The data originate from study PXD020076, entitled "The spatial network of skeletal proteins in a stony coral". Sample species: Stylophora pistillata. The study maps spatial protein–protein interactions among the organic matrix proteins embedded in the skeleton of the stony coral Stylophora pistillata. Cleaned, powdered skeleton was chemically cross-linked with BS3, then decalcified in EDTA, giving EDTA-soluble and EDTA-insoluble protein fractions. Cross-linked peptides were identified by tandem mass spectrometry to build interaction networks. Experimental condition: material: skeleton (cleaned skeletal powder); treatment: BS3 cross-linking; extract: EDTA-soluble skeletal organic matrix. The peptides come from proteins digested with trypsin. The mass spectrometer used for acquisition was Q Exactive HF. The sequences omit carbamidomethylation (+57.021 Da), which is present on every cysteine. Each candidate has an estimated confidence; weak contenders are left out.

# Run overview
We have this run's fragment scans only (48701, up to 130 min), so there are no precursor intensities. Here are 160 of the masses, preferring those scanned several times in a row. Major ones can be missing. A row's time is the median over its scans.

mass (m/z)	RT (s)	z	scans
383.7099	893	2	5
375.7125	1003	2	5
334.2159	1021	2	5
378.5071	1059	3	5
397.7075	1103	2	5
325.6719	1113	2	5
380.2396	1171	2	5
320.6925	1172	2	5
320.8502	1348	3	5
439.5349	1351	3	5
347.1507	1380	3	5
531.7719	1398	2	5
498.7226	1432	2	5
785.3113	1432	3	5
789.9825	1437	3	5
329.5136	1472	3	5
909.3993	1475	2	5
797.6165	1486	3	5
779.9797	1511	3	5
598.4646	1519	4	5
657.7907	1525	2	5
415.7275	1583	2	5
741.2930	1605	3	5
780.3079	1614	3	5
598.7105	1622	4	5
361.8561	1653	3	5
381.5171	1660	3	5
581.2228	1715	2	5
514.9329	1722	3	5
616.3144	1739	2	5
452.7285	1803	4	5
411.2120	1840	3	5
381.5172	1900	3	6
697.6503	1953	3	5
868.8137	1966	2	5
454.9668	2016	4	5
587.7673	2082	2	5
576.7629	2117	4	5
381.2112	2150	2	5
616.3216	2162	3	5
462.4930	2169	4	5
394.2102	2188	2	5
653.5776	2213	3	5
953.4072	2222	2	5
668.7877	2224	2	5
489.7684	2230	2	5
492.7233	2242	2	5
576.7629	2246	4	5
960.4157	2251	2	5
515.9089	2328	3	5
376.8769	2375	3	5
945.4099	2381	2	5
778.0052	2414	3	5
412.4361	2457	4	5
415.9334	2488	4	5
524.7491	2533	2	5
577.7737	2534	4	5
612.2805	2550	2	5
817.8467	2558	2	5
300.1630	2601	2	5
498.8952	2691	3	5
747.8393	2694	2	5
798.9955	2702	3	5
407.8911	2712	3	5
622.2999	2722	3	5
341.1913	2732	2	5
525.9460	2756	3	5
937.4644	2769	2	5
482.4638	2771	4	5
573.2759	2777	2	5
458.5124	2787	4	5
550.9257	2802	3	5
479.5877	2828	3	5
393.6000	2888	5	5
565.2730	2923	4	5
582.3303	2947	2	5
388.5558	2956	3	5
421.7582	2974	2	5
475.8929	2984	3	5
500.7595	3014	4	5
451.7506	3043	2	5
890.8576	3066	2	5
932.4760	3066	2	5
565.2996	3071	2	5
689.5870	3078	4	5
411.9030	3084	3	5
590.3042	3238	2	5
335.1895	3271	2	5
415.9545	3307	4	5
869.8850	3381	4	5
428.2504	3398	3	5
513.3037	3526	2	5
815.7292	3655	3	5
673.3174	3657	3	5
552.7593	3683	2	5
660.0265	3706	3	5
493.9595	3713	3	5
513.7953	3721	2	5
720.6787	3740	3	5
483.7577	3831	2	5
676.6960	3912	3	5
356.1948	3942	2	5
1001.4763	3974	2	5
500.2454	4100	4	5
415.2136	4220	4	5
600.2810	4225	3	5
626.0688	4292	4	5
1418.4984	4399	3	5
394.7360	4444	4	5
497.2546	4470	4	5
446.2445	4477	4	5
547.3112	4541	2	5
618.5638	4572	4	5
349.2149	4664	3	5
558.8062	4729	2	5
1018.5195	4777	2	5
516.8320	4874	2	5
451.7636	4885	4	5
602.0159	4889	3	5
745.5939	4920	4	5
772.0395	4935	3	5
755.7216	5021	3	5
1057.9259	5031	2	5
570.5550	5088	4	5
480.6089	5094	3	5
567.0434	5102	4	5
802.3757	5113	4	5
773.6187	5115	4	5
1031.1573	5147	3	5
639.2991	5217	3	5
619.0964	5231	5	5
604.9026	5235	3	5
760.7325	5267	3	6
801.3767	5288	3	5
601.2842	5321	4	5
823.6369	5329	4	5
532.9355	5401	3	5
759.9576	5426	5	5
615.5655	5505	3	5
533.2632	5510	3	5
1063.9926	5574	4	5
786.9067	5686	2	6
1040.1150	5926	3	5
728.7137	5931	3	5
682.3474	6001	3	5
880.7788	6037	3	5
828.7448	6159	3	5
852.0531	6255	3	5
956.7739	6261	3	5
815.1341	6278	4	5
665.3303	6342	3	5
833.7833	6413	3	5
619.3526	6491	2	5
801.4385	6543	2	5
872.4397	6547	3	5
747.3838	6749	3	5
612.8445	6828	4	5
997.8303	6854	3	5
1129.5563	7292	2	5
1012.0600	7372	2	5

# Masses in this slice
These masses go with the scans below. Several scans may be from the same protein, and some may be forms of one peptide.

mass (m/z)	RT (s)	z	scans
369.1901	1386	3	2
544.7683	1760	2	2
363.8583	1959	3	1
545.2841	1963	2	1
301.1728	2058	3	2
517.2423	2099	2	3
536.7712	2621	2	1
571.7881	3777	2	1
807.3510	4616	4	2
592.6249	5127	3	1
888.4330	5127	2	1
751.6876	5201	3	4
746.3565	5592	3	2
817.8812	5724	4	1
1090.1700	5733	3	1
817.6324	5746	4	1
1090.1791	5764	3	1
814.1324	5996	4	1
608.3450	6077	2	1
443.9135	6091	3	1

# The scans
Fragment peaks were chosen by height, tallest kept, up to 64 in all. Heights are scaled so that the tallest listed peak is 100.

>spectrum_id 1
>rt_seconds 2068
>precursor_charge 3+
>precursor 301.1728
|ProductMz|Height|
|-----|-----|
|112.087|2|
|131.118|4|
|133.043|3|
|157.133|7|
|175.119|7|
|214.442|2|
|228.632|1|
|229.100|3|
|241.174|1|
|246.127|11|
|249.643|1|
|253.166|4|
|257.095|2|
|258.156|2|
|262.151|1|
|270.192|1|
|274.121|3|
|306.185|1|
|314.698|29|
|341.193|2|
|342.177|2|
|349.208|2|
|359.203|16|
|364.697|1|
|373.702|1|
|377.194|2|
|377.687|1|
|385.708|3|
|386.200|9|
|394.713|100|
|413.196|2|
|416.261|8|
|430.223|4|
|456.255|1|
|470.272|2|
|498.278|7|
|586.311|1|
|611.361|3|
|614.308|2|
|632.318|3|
Peak labels:
175.12 y1 +R
359.20 y3 +AP[Oxidation]
314.70 y5++ +RL
394.71 y6++ +C
274.12 b2 +LC
430.22 b3 +R
341.19 y3-H2O
342.18 y3-NH3
611.36 y5-NH3
306.19 y5-NH3++
386.20 y6-NH3++
413.20 b3-NH3
246.13 a2
270.19 internal RL
112.09 R-NH3 immonium
133.04 C(cam) immonium
Best match: LCRLAP[Oxidation]R (confidence 0.70) / anything else (confidence 0.30)
Source protein: Peroxidasin-like (PXDN, A0A2B4RWE6), if the peptide is right

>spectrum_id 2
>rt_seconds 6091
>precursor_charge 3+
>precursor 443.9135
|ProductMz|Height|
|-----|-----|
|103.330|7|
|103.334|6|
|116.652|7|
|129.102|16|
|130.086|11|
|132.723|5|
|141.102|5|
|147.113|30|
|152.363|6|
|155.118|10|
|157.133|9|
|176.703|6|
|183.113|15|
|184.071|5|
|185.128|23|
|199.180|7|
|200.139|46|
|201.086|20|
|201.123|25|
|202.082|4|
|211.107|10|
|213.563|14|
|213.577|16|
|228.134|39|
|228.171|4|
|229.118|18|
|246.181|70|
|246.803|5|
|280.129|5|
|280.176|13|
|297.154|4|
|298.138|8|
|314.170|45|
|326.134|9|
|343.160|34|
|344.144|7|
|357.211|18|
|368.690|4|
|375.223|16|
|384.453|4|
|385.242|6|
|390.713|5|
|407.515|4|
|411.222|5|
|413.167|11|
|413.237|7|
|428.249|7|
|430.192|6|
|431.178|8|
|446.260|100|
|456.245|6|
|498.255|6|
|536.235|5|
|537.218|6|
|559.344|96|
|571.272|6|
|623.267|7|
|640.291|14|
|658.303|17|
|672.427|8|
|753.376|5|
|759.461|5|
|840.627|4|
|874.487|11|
Peak labels:
147.11 y1 +K
246.18 y2 +V
375.22 y3 +E
446.26 y4 +A
559.34 y5 +I
280.18 y5++
672.43 y6 +I
759.46 y7 +S
874.49 y8 +D
228.13 b2 +NL
343.16 b3 +D
456.25 b4 +L
571.27 b5 +D
658.30 b6 +S
129.10 y1-H2O
130.09 y1-NH3
228.17 y2-H2O
357.21 y3-H2O
428.25 y4-H2O
211.11 b2-NH3
326.13 b3-NH3
640.29 b6-H2O
753.38 b7-H2O
200.14 a2
157.13 internal IA-CO
183.11 internal SI-H2O
185.13 internal IA
201.09 internal AE
201.12 internal SI
229.12 internal LD
314.17 internal IAE
344.14 internal DLD
385.24 internal SIIA
413.24 internal IAEV
431.18 internal DLDS
Best match: NLDLDSIIAEVK (confidence 0.99)
Source protein: Keratin, type II cytoskeletal 2 epidermal (KRT2, P35908, Homo sapiens) (or a close relative), a common contaminant

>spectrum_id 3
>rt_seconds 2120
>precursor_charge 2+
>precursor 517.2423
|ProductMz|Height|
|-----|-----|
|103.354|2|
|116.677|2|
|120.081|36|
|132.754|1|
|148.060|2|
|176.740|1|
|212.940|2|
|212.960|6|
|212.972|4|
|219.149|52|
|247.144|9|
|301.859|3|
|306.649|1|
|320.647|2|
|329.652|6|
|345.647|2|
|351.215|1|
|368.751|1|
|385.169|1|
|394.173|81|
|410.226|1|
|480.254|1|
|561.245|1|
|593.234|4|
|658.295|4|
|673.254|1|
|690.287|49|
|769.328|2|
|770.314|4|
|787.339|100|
Peak labels:
148.06 y1 +E
593.23 y4 +REC
690.29 y5 +P
345.65 y5++
787.34 y6 +P
394.17 y6++
247.14 b2 +FV
673.25 y5-NH3
769.33 y6-H2O
770.31 y6-NH3
385.17 y6-H2O++
219.15 a2
351.22 internal PPR
480.25 internal PPRE
120.08 F immonium
Best match: FVPPRECE (confidence 0.99)
Source protein: Mammalian ependymin-related protein 1 (EPDR1, A0A2B4S3F7)

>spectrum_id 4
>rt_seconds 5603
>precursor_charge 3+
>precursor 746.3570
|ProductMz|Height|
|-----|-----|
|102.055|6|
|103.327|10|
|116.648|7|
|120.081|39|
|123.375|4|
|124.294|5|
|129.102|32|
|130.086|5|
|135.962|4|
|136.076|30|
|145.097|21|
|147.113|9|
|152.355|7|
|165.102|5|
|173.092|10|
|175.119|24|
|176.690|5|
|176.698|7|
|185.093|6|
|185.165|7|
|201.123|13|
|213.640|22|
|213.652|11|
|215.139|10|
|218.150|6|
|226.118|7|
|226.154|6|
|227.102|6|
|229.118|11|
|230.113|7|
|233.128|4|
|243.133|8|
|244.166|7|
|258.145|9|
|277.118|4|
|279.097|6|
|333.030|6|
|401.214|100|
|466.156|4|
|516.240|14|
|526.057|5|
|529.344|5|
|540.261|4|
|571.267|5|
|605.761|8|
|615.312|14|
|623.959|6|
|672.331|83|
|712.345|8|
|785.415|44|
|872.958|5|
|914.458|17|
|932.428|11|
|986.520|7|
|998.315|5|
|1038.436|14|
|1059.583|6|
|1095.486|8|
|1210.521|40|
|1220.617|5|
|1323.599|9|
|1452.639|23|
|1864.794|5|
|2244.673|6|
Peak labels:
175.12 y1 +R
401.21 y3 +PE
516.24 y4 +D
615.31 y5 +V
672.33 y6 +G
785.42 y7 +L
914.46 y8 +E
173.09 b2 +TA
230.11 b3 +G
712.35 b7
932.43 b9 +GY
1095.49 b10 +Y
1210.52 b11 +D
605.76 b11++
1323.60 b12 +L
1452.64 b13 +E
145.10 a2
201.12 internal DL-CO
215.14 internal LE-CO
227.10 internal PE
229.12 internal DL
243.13 internal LE
279.10 internal YD
102.06 E immonium
136.08 Y immonium
Best match: TAGTMHIGYYDLELGVDPER (confidence 0.99)
Source protein: Mammalian ependymin-related protein 1 (EPDR1, A0A2B4S3F7)

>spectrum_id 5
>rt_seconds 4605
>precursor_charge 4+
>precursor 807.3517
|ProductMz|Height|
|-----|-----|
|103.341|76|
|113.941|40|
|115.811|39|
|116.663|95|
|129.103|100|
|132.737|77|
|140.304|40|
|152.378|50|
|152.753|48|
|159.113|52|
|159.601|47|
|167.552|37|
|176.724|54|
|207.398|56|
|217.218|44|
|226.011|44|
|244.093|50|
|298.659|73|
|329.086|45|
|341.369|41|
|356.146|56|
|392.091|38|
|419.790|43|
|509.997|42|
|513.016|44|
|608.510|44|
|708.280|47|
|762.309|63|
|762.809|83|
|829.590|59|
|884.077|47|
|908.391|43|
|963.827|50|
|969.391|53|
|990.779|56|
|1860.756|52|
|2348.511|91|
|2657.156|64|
Peak labels: none
Best match: not identified

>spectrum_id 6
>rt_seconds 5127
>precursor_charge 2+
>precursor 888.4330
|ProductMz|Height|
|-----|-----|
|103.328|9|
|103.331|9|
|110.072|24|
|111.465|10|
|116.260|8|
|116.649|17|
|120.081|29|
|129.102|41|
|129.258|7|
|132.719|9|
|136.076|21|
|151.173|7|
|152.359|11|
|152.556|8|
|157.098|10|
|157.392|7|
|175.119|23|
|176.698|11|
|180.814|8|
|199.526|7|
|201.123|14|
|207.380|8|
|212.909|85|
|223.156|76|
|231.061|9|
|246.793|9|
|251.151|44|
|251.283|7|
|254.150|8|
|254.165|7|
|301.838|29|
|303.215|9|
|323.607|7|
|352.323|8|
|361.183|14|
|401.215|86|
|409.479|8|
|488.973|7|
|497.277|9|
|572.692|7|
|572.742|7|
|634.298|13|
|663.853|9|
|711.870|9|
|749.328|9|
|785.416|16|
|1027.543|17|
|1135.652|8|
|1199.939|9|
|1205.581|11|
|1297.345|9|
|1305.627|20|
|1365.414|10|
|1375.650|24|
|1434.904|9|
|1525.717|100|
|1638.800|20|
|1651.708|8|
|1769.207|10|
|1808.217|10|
Compared with scan 4, the neutral mass is about 461.20 Da lighter. Shared peaks include scan 4's y1, y3 and y7. Moved by the same mass: that scan's b7 to 251.15 (b2 here), b10 to 634.30 (b5 here), b11 to 749.33 (b6 here).
Peak labels:
175.12 y1 +R
401.22 y3 +PE
785.42 y7
1027.54 y9 +LE
1305.63 y11 +YD
1525.72 y13 +GY
1638.80 y14 +I
251.15 b2 +HI
634.30 b5 +GYY
749.33 b6 +D
1375.65 b12
223.16 a2
129.10 internal GV-CO
157.10 internal GV
110.07 H immonium
136.08 Y immonium
Best match: HIGYYDLELGVDPER (confidence 0.99)
Source protein: Mammalian ependymin-related protein 1 (EPDR1, A0A2B4S3F7)

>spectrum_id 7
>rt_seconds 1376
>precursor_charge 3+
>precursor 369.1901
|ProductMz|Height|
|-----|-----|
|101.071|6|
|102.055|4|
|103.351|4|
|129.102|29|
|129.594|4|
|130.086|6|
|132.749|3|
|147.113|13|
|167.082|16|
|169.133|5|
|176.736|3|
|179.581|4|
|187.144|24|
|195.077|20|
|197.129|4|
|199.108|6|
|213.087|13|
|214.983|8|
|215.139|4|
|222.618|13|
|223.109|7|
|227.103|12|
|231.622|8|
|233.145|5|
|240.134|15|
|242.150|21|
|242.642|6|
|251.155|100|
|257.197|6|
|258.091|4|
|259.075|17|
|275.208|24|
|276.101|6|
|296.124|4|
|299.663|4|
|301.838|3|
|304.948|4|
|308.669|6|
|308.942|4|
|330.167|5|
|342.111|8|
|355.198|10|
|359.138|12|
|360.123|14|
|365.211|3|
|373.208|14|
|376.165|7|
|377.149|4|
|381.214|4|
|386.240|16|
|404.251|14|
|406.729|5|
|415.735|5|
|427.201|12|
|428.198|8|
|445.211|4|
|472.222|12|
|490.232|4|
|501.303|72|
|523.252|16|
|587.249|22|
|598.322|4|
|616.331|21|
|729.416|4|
Peak labels:
147.11 y1 +K
275.21 y2 +K
404.25 y3 +E
501.30 y4 +P
251.16 y4++
616.33 y5 +D
308.67 y5++
729.42 y6 +I
365.21 y6++
415.74 y7++ +T
276.10 b2 +QM[Oxidation]
377.15 b3 +T
490.23 b4 +I
129.10 y1-H2O
130.09 y1-NH3
257.20 y2-H2O
129.59 y2-NH3++
386.24 y3-H2O
242.15 y4-H2O++
242.64 y4-NH3++
598.32 y5-H2O
299.66 y5-H2O++
406.73 y7-H2O++
258.09 b2-H2O
259.08 b2-NH3
359.14 b3-H2O
360.12 b3-NH3
472.22 b4-H2O
587.25 b5-H2O
101.07 a1
187.14 internal TI-CO
197.13 internal TI-H2O
199.11 internal PE-CO
213.09 internal DP
215.14 internal TI
227.10 internal PE
330.17 internal TID
355.20 internal PEK
102.06 E immonium
Best match: QM[Oxidation]TIDPEKK (confidence 0.99)
Source protein: Mammalian ependymin-related protein 1 (EPDR1, A0A2B4S3F7)

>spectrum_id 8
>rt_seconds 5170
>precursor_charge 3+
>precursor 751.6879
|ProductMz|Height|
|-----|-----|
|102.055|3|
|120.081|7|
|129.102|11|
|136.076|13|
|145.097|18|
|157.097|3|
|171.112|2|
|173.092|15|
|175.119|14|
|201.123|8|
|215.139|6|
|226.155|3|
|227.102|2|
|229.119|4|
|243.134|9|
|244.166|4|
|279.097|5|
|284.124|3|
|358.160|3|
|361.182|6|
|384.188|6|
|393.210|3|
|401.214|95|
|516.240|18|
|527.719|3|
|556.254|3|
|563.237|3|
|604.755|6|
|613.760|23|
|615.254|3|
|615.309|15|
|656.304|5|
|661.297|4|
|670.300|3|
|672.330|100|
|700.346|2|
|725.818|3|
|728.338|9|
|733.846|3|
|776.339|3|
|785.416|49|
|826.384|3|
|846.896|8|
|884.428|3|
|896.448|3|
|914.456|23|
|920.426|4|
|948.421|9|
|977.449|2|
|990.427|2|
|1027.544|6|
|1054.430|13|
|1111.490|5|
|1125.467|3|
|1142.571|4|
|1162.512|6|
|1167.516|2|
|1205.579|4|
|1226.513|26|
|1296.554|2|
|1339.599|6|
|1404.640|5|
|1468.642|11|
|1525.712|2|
Relative to scan 4, the neutral mass is about 15.99 Da heavier. Shared peaks include scan 4's b2, y1, y3, y4, y5, y6, y7 and y8. Moved by the same mass, divided by the ion's charge: scan 4's b7 to 728.34, b9 to 948.42, b10 to 1111.49, b11 to 1226.51, b11++ to 613.76.
Peak labels:
175.12 y1 +R
401.21 y3 +PE
516.24 y4 +D
615.31 y5 +V
672.33 y6 +G
785.42 y7 +L
393.21 y7++
914.46 y8 +E
1027.54 y9 +L
1142.57 y10 +D
1525.71 y13 +GYY
173.09 b2 +TA
615.25 b6
728.34 b7 +I
948.42 b9 +GY
1111.49 b10 +Y
1226.51 b11 +D
613.76 b11++
1339.60 b12 +L
670.30 b12++
1468.64 b13 +E
384.19 y3-NH3
896.45 y8-H2O
884.43 b9-CH4SO
1162.51 b11-CH4SO
604.76 b11-H2O++
661.30 b12-H2O++
1404.64 b13-CH4SO
725.82 b13-H2O++
145.10 a2
700.35 a7
920.43 a9
129.10 internal GV-CO
157.10 internal GV
171.11 internal IG
201.12 internal DL-CO
215.14 internal LE-CO
227.10 internal PE
229.12 internal DL
243.13 internal LE
279.10 internal YD
358.16 internal DLE
102.06 E immonium
136.08 Y immonium
Best match: TAGTM[Oxidation]HIGYYDLELGVDPER (confidence 0.99)
Source protein: Mammalian ependymin-related protein 1 (EPDR1, A0A2B4S3F7)

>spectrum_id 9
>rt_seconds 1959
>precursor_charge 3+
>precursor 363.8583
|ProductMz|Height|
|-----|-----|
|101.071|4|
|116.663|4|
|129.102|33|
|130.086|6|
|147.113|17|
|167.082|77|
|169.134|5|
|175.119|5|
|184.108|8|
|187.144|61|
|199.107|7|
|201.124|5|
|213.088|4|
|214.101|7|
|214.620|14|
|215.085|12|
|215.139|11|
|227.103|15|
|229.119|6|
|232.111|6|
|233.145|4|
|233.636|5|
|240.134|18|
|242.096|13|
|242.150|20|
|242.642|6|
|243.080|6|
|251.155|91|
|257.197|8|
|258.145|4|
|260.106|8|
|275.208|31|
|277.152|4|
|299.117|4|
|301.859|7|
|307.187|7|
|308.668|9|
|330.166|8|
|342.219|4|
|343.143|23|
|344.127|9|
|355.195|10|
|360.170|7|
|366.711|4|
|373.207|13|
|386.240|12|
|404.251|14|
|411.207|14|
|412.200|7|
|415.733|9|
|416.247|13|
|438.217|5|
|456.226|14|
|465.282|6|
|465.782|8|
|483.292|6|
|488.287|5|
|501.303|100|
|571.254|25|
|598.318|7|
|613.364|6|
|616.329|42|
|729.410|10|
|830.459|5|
Against scan 7, the neutral mass is about 16.00 Da lighter. Shared peaks include that scan's y2, y3, y4, y4++, y5, y5++, y6 and y7++. Moved by the same mass: scan 7's b2 to 260.11.
Peak labels:
147.11 y1 +K
275.21 y2 +K
404.25 y3 +E
501.30 y4 +P
251.16 y4++
616.33 y5 +D
308.67 y5++
729.41 y6 +I
830.46 y7 +T
415.73 y7++
260.11 b2 +QM
129.10 y1-H2O
130.09 y1-NH3
257.20 y2-H2O
386.24 y3-H2O
483.29 y4-H2O
242.15 y4-H2O++
242.64 y4-NH3++
598.32 y5-H2O
242.10 b2-H2O
243.08 b2-NH3
343.14 b3-H2O
344.13 b3-NH3
456.23 b4-H2O
571.25 b5-H2O
101.07 a1
232.11 a2
187.14 internal TI-CO
199.11 internal PE-CO
201.12 internal ID-CO
213.09 internal DP
215.14 internal TI
227.10 internal PE
229.12 internal ID
240.13 internal EK-H2O
258.15 internal EK
330.17 internal TID
355.20 internal PEK
Best match: QMTIDPEKK (confidence 0.99)
Source protein: Mammalian ependymin-related protein 1 (EPDR1, A0A2B4S3F7)

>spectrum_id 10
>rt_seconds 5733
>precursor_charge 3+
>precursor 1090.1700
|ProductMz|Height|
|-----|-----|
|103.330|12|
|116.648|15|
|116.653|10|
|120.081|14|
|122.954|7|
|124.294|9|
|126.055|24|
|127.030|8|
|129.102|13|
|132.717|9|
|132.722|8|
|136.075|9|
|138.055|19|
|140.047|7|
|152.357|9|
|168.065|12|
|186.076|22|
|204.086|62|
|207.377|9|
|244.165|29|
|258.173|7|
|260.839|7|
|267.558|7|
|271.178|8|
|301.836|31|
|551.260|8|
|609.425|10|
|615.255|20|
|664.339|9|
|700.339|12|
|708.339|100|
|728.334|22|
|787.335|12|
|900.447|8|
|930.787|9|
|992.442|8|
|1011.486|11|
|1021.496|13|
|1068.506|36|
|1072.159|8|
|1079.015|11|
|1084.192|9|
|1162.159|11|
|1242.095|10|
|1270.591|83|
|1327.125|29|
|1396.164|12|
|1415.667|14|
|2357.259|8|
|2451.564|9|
Peak labels:
787.34 y6
1415.67 y11
708.34 y11++
900.45 y15++
1021.50 y17++ +LE
1079.02 y18++ +D
1242.10 y20++ +YY
1270.59 y21++ +G
1327.13 y22++ +I
615.26 b6
728.33 b7 +I
551.26 b6-CH4SO
664.34 b7-CH4SO
700.34 a7
1068.51 precursor-CH4SO+++
120.08 F immonium
136.08 Y immonium
Best match: TAGTM[Oxidation]HIGYYDLELGVDPERFVPPRECE at M+1 (confidence 0.85) / anything else (confidence 0.15)
Source protein: Mammalian ependymin-related protein 1 (EPDR1, A0A2B4S3F7)

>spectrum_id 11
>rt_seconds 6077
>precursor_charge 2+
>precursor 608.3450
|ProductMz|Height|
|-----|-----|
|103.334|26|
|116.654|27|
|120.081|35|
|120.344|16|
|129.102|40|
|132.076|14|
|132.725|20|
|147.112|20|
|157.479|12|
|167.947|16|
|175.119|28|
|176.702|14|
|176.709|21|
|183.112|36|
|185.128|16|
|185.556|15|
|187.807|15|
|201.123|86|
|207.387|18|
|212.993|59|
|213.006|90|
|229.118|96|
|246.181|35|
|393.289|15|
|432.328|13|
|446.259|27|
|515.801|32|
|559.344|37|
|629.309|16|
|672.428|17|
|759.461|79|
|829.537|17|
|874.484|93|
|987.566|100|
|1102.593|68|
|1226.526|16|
Relative to scan 2, this peptide measures about 114.04 Da lighter. Recurring here: scan 2's y1, y2, y4, y5, y6, y7 and y8. Moved by the same mass: that scan's b3 to 229.12 (b2 here).
Peak labels:
147.11 y1 +K
246.18 y2 +V
446.26 y4 +AE
559.34 y5 +I
672.43 y6 +I
759.46 y7 +S
874.48 y8 +D
987.57 y9 +L
1102.59 y10 +D
229.12 b2 +LD
129.10 y1-H2O
201.12 a2
185.13 internal IA
Best match: LDLDSIIAEVK (confidence 0.99)
Source protein: Keratin, type II cytoskeletal 2 epidermal (KRT2, P35908, Homo sapiens) (or a close relative), a common contaminant

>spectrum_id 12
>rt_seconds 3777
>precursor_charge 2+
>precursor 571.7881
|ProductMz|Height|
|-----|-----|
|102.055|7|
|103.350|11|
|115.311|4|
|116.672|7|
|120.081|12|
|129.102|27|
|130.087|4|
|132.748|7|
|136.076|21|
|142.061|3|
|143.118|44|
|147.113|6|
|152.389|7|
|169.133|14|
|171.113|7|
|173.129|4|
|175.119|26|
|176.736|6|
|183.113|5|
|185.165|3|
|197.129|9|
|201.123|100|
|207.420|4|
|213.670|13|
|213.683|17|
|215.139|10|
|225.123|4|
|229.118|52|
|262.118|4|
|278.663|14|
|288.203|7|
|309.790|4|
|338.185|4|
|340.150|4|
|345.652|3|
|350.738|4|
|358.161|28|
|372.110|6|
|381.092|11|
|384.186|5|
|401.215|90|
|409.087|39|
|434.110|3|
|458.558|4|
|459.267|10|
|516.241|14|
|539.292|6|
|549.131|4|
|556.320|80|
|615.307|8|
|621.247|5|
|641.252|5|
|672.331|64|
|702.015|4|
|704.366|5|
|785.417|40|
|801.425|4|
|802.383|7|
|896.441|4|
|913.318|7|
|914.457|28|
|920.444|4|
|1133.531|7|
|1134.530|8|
Compared with scan 6, the neutral mass is about 633.29 Da lighter. Shared peaks include that scan's y1, y3 and y7. Shifted by that mass: that scan's y11 to 672.33 (y6 here).
Peak labels:
175.12 y1 +R
401.22 y3 +PE
516.24 y4 +D
615.31 y5 +V
672.33 y6 +G
785.42 y7 +L
914.46 y8 +E
229.12 b2 +DL
358.16 b3 +E
384.19 y3-NH3
896.44 y8-H2O
340.15 b3-H2O
201.12 a2
143.12 internal LG-CO
171.11 internal LG
102.06 E immonium
Best match: DLELGVDPER (confidence 0.99)
Source protein: Mammalian ependymin-related protein 1 (EPDR1, A0A2B4S3F7)

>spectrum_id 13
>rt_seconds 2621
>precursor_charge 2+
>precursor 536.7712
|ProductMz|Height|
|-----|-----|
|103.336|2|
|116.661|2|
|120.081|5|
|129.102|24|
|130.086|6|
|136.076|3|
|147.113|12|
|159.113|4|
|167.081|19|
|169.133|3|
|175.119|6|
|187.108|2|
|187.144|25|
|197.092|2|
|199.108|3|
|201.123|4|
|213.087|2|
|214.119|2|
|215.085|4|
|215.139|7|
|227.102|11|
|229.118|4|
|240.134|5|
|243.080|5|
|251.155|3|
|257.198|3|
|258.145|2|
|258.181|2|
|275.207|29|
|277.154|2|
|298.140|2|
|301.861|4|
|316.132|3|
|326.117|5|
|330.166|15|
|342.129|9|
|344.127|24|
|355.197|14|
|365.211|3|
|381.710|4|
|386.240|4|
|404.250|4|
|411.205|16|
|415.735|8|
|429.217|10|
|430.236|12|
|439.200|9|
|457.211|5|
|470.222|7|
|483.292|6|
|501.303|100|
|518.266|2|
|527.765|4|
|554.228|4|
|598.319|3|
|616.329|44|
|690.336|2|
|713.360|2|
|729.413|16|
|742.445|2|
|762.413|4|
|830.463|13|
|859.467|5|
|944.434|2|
Relative to scan 9, this peptide measures about 17.03 Da lighter. Recurring here: scan 9's y2, y3, y4, y4++, y5, y6, y7 and y7++. Moved by the same mass: that scan's b2 to 243.08.
Peak labels:
147.11 y1 +K
275.21 y2 +K
404.25 y3 +E
501.30 y4 +P
251.16 y4++
616.33 y5 +D
729.41 y6 +I
365.21 y6++
830.46 y7 +T
415.74 y7++
243.08 b2 +[Gln->pyro-Glu]-QM
344.13 b3 +T
457.21 b4 +I
129.10 y1-H2O
130.09 y1-NH3
257.20 y2-H2O
258.18 y2-NH3
386.24 y3-H2O
483.29 y4-H2O
598.32 y5-H2O
326.12 b3-H2O
439.20 b4-H2O
554.23 b5-H2O
215.09 a2
316.13 a3
429.22 a4
527.77 precursor-H2O++
187.14 internal TI-CO
199.11 internal PE-CO
201.12 internal ID-CO
213.09 internal DP
215.14 internal TI
227.10 internal PE
229.12 internal ID
240.13 internal EK-H2O
258.15 internal EK
330.17 internal TID
342.13 internal DPE
355.20 internal PEK
470.22 internal DPEK
Best match: [Gln->pyro-Glu]-QMTIDPEKK (confidence 0.99)
Source protein: Mammalian ependymin-related protein 1 (EPDR1, A0A2B4S3F7)

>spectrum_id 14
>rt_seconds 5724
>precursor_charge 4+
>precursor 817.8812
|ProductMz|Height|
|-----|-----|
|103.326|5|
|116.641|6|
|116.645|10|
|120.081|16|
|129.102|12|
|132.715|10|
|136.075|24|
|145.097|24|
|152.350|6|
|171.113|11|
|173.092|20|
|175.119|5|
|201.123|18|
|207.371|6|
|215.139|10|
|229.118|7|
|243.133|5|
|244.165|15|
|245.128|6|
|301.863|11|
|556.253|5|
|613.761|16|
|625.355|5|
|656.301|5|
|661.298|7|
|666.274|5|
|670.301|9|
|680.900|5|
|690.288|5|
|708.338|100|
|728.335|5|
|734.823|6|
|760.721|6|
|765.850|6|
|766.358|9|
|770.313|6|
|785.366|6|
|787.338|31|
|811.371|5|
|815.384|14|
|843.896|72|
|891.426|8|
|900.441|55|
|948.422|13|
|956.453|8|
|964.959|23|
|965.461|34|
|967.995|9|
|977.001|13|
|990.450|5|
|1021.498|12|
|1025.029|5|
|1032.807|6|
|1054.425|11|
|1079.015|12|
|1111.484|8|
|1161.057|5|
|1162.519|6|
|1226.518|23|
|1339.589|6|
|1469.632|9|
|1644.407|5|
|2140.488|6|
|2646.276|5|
Peak labels:
690.29 y5
787.34 y6 +P
708.34 y11++
765.85 y12++ +D
815.38 y13++ +V
843.90 y14++ +G
900.44 y15++ +L
964.96 y16++ +E
1021.50 y17++ +L
1079.02 y18++ +D
173.09 b2 +TA
728.34 b7
785.37 b8 +G
948.42 b9 +Y
1111.48 b10 +Y
556.25 b10++
1226.52 b11 +D
613.76 b11++
1339.59 b12 +L
670.30 b12++
734.82 b13++ +E
770.31 y6-NH3
891.43 y15-H2O++
956.45 y16-NH3++
1162.52 b11-CH4SO
661.30 b12-H2O++
145.10 a2
171.11 internal IG
201.12 internal DL-CO
215.14 internal LE-CO
229.12 internal DL
243.13 internal LE
120.08 F immonium
136.08 Y immonium
766.36 y12++ 13C
965.46 y16++ 13C
Best match: TAGTM[Oxidation]HIGYYDLELGVDPERFVPPRECE at M+1 (confidence 0.95)
Source protein: Mammalian ependymin-related protein 1 (EPDR1, A0A2B4S3F7)

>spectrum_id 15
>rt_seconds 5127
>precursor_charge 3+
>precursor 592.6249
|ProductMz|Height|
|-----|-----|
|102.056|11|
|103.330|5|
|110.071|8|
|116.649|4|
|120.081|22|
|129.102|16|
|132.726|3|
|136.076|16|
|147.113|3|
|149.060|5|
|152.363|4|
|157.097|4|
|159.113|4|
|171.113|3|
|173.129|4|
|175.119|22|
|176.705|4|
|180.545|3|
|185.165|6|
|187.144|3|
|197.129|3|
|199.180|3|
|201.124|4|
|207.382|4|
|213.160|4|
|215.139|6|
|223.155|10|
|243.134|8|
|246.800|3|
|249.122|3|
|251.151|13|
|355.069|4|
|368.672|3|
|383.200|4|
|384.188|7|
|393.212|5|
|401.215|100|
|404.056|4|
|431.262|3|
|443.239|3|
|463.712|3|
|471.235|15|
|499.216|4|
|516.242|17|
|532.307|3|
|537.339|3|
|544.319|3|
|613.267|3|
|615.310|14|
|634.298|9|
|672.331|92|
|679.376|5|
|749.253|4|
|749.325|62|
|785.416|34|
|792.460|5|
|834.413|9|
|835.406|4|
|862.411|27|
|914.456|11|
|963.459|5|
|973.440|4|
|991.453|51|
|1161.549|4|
Same neutral mass as scan 6, in a different charge state and at about the same time. Recurring here: scan 6's b2, b5, b6, y1, y3 and y7.
Peak labels:
175.12 y1 +R
401.22 y3 +PE
516.24 y4 +D
615.31 y5 +V
672.33 y6 +G
785.42 y7 +L
393.21 y7++
914.46 y8 +E
251.15 b2 +HI
471.24 b4 +GY
634.30 b5 +Y
749.33 b6 +D
862.41 b7 +L
991.45 b8 +E
1161.55 b10 +LG
383.20 y3-H2O
384.19 y3-NH3
499.22 y4-NH3
973.44 b8-H2O
223.16 a2
443.24 a4
834.41 a7
963.46 a8
129.10 internal GV-CO
157.10 internal GV
171.11 internal IG
215.14 internal LE-CO
243.13 internal LE
102.06 E immonium
110.07 H immonium
136.08 Y immonium
Best match: HIGYYDLELGVDPER (confidence 0.99)
Source protein: Mammalian ependymin-related protein 1 (EPDR1, A0A2B4S3F7)

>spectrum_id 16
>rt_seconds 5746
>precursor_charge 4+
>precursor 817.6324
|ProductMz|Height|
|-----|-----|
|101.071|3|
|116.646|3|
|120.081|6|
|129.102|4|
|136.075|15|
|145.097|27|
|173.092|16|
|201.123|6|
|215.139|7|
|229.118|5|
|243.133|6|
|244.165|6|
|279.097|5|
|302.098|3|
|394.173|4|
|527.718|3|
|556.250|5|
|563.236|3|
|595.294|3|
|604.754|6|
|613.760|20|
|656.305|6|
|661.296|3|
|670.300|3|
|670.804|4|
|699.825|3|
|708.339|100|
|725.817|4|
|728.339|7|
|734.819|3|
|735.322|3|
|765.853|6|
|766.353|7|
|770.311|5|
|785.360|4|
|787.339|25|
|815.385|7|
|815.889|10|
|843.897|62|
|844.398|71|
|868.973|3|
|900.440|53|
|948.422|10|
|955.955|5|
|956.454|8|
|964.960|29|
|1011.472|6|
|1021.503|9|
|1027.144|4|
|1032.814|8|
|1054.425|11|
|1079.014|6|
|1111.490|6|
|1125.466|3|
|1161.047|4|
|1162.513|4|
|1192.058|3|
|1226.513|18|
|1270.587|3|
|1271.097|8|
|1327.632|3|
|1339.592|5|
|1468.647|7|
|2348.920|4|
Relative to scan 8, the neutral mass is about 1014.46 Da heavier. Recurring here: that scan's b7, b9, b10, b11, b11++, b12, b12++ and b13. Shifted by that mass, divided by the ion's charge: scan 8's y7++ to 900.44 (y15++ here).
Peak labels:
787.34 y6
394.17 y6++
595.29 y9++ +RFV
708.34 y11++ +PE
765.85 y12++ +D
815.39 y13++ +V
843.90 y14++ +G
900.44 y15++ +L
964.96 y16++ +E
1021.50 y17++ +L
1079.01 y18++ +D
1270.59 y21++ +GYY
173.09 b2 +TA
728.34 b7
785.36 b8 +G
948.42 b9 +Y
1111.49 b10 +Y
556.25 b10++
1226.51 b11 +D
613.76 b11++
1339.59 b12 +L
670.30 b12++
1468.65 b13 +E
734.82 b13++
770.31 y6-NH3
699.83 y11-NH3++
955.96 y16-H2O++
956.45 y16-NH3++
1162.51 b11-CH4SO
604.75 b11-H2O++
661.30 b12-H2O++
725.82 b13-H2O++
145.10 a2
201.12 internal DL-CO
215.14 internal LE-CO
229.12 internal DL
243.13 internal LE
279.10 internal YD
120.08 F immonium
136.08 Y immonium
670.80 b12++ 13C
735.32 b13++ 13C
766.35 y12++ 13C
815.89 y13++ 13C
844.40 y14++ 13C
1271.10 y21++ 13C
Best match: TAGTM[Oxidation]HIGYYDLELGVDPERFVPPRECE (confidence 0.99)
Source protein: Mammalian ependymin-related protein 1 (EPDR1, A0A2B4S3F7)

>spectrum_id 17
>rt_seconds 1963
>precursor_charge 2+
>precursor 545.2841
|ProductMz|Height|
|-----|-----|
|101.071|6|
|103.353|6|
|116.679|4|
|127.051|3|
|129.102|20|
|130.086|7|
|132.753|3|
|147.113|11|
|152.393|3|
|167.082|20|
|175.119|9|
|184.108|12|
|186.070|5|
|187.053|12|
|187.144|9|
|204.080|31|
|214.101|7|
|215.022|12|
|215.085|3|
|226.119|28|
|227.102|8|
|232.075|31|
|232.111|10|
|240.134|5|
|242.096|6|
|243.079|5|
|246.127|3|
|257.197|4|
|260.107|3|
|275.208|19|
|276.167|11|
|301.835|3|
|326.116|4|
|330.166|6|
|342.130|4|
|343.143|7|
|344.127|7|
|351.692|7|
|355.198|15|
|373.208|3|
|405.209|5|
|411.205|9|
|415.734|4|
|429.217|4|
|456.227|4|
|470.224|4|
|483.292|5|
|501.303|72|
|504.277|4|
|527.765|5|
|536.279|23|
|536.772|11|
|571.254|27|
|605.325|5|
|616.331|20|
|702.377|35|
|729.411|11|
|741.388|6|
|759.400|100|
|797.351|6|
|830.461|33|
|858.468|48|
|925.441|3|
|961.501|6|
Same neutral mass as scan 9, at another charge and at about the same time. Recurring here: scan 9's b2, y1, y2, y4, y5, y6, y7 and y7++.
Peak labels:
147.11 y1 +K
275.21 y2 +K
501.30 y4 +PE
616.33 y5 +D
729.41 y6 +I
830.46 y7 +T
415.73 y7++
961.50 y8 +M
260.11 b2 +QM
129.10 y1-H2O
130.09 y1-NH3
257.20 y2-H2O
483.29 y4-H2O
242.10 b2-H2O
243.08 b2-NH3
343.14 b3-H2O
344.13 b3-NH3
456.23 b4-H2O
571.25 b5-H2O
797.35 b7-H2O
925.44 b8-H2O
101.07 a1
232.11 a2
536.28 precursor-H2O++
536.77 precursor-NH3++
330.17 internal TID
342.13 internal DPE
355.20 internal PEK
470.22 internal DPEK
Best match: QMTIDPEKK (confidence 0.99)
Source protein: Mammalian ependymin-related protein 1 (EPDR1, A0A2B4S3F7)

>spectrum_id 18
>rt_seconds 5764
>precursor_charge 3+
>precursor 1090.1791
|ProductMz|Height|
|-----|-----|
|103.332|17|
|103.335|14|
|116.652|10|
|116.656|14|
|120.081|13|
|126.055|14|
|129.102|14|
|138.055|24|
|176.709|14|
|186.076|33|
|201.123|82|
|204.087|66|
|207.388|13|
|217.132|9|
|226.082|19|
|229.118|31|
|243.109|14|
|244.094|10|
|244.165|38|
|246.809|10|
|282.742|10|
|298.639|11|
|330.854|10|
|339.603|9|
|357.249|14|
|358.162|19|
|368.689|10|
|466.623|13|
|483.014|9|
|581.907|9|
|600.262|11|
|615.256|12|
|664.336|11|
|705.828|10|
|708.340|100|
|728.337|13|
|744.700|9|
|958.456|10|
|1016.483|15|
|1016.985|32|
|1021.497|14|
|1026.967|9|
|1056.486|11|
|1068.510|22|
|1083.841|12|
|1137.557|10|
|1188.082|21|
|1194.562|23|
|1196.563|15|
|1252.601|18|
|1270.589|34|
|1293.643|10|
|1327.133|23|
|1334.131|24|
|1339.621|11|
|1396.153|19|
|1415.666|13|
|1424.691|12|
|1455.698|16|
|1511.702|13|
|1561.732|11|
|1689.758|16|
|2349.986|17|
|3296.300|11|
Peak labels:
1415.67 y11
708.34 y11++
1021.50 y17++
1270.59 y21++
1327.13 y22++ +I
615.26 b6
728.34 b7 +I
664.34 b7-CH4SO
1068.51 precursor-CH4SO+++
1083.84 precursor-H2O+++
358.16 internal DLE
120.08 F immonium
Best match: TAGTM[Oxidation]HIGYYDLELGVDPERFVPPRECE at M+1 (confidence 0.55) / anything else (confidence 0.45)
Source protein: Mammalian ependymin-related protein 1 (EPDR1, A0A2B4S3F7), if the peptide is right

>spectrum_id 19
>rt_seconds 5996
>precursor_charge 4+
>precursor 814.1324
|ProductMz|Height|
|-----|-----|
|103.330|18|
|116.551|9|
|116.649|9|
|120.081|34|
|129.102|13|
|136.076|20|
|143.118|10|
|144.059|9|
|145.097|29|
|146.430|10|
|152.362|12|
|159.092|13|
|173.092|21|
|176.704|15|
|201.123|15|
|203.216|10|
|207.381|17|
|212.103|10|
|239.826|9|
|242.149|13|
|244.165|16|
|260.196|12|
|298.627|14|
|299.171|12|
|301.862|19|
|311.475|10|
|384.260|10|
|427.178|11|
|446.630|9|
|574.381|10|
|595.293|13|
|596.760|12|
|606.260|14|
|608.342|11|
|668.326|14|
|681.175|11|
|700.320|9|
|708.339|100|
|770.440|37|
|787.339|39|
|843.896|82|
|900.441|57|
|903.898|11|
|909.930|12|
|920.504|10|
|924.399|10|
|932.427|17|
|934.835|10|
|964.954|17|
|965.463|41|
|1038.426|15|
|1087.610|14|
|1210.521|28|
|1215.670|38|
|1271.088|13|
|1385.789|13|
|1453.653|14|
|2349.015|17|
Peak labels:
787.34 y6
595.29 y9++ +RFV
708.34 y11++ +PE
843.90 y14++ +GVD
900.44 y15++ +L
964.95 y16++ +E
173.09 b2 +TA
932.43 b9
1210.52 b11 +YD
212.10 b3-H2O
596.76 b11-H2O++
909.93 b17-H2O++
145.10 a2
427.18 internal GTMH
120.08 F immonium
136.08 Y immonium
965.46 y16++ 13C
Best match: TAGTMHIGYYDLELGVDPERFVPPRECE at M+2 (confidence 0.90)
Source protein: Mammalian ependymin-related protein 1 (EPDR1, A0A2B4S3F7)

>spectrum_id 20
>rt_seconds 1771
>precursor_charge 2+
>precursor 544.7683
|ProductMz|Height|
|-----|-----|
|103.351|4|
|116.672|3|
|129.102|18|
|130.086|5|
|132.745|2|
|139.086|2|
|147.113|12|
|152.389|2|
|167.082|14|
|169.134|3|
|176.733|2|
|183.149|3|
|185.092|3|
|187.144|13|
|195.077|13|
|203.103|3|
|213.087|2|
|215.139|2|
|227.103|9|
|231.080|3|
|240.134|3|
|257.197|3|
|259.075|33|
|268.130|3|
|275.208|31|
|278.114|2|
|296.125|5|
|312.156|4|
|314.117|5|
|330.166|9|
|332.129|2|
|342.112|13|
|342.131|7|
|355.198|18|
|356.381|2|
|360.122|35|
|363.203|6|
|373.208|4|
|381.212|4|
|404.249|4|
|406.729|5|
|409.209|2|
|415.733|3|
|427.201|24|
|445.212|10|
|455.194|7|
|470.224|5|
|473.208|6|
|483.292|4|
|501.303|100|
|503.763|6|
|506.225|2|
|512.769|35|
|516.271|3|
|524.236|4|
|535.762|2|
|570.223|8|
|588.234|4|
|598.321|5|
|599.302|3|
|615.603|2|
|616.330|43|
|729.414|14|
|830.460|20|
Against scan 13, the neutral mass is about 15.99 Da heavier. Shared peaks include that scan's y1, y2, y3, y4, y5, y6, y7 and y7++. Moved by the same mass: that scan's b2 to 259.08, b3 to 360.12, b4 to 473.21.
Peak labels:
147.11 y1 +K
275.21 y2 +K
404.25 y3 +E
501.30 y4 +P
616.33 y5 +D
729.41 y6 +I
830.46 y7 +T
415.73 y7++
259.08 b2 +[Gln->pyro-Glu]-QM[Oxidation]
360.12 b3 +T
473.21 b4 +I
588.23 b5 +D
129.10 y1-H2O
130.09 y1-NH3
257.20 y2-H2O
483.29 y4-H2O
598.32 y5-H2O
599.30 y5-NH3
406.73 y7-H2O++
195.08 b2-CH4SO
296.13 b3-CH4SO
342.11 b3-H2O
409.21 b4-CH4SO
455.19 b4-H2O
524.24 b5-CH4SO
570.22 b5-H2O
231.08 a2
332.13 a3
445.21 a4
512.77 precursor-CH4SO++
535.76 precursor-H2O++
185.09 internal DP-CO
187.14 internal TI-CO
213.09 internal DP
215.14 internal TI
227.10 internal PE
312.16 internal TID-H2O
330.17 internal TID
342.13 internal DPE
355.20 internal PEK
470.22 internal DPEK
Best match: [Gln->pyro-Glu]-QM[Oxidation]TIDPEKK (confidence 0.99)
Source protein: Mammalian ependymin-related protein 1 (EPDR1, A0A2B4S3F7)

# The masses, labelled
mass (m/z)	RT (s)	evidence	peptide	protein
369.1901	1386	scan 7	QM[Oxidation]TIDPEKK	EPDR1
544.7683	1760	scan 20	[Gln->pyro-Glu]-QM[Oxidation]TIDPEKK	EPDR1
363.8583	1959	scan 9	QMTIDPEKK	EPDR1
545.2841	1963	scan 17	QMTIDPEKK	EPDR1
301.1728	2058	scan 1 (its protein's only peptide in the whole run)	LCRLAP[Oxidation]R (uncertain)	PXDN, if the peptide is right (rests on one peptide)
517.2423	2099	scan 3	FVPPRECE	EPDR1
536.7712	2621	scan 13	[Gln->pyro-Glu]-QMTIDPEKK	EPDR1
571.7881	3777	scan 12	DLELGVDPER	EPDR1
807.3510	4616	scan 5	unknown	-
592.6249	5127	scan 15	HIGYYDLELGVDPER	EPDR1
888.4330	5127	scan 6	HIGYYDLELGVDPER	EPDR1
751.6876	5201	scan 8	TAGTM[Oxidation]HIGYYDLELGVDPER	EPDR1
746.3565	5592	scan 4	TAGTMHIGYYDLELGVDPER	EPDR1
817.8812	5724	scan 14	TAGTM[Oxidation]HIGYYDLELGVDPERFVPPRECE at M+1	EPDR1
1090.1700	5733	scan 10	TAGTM[Oxidation]HIGYYDLELGVDPERFVPPRECE at M+1	EPDR1
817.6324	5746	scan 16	TAGTM[Oxidation]HIGYYDLELGVDPERFVPPRECE	EPDR1
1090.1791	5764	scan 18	TAGTM[Oxidation]HIGYYDLELGVDPERFVPPRECE at M+1 (uncertain)	EPDR1, if the peptide is right
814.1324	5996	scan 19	TAGTMHIGYYDLELGVDPERFVPPRECE at M+2	EPDR1
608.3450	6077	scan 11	LDLDSIIAEVK	KRT2 of Homo sapiens (or a close relative), a contaminant
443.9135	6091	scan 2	NLDLDSIIAEVK	KRT2 of Homo sapiens (or a close relative), a contaminant

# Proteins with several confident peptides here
- Scans 2 and 11: 2 peptides of Keratin, type II cytoskeletal 2 epidermal (KRT2, P35908, Homo sapiens), a common contaminant. These scans cover residues 342-353 of its 639 residues.
- Scans 3, 4, 6, 7, 8, 9, 10, 12, 13, 14, 15, 16, 17, 19 and 20: 6 peptides of Mammalian ependymin-related protein 1 (EPDR1, A0A2B4S3F7). These scans cover residues 32-40 and 166-193 of its 193 residues. Scan 18 may belong here too.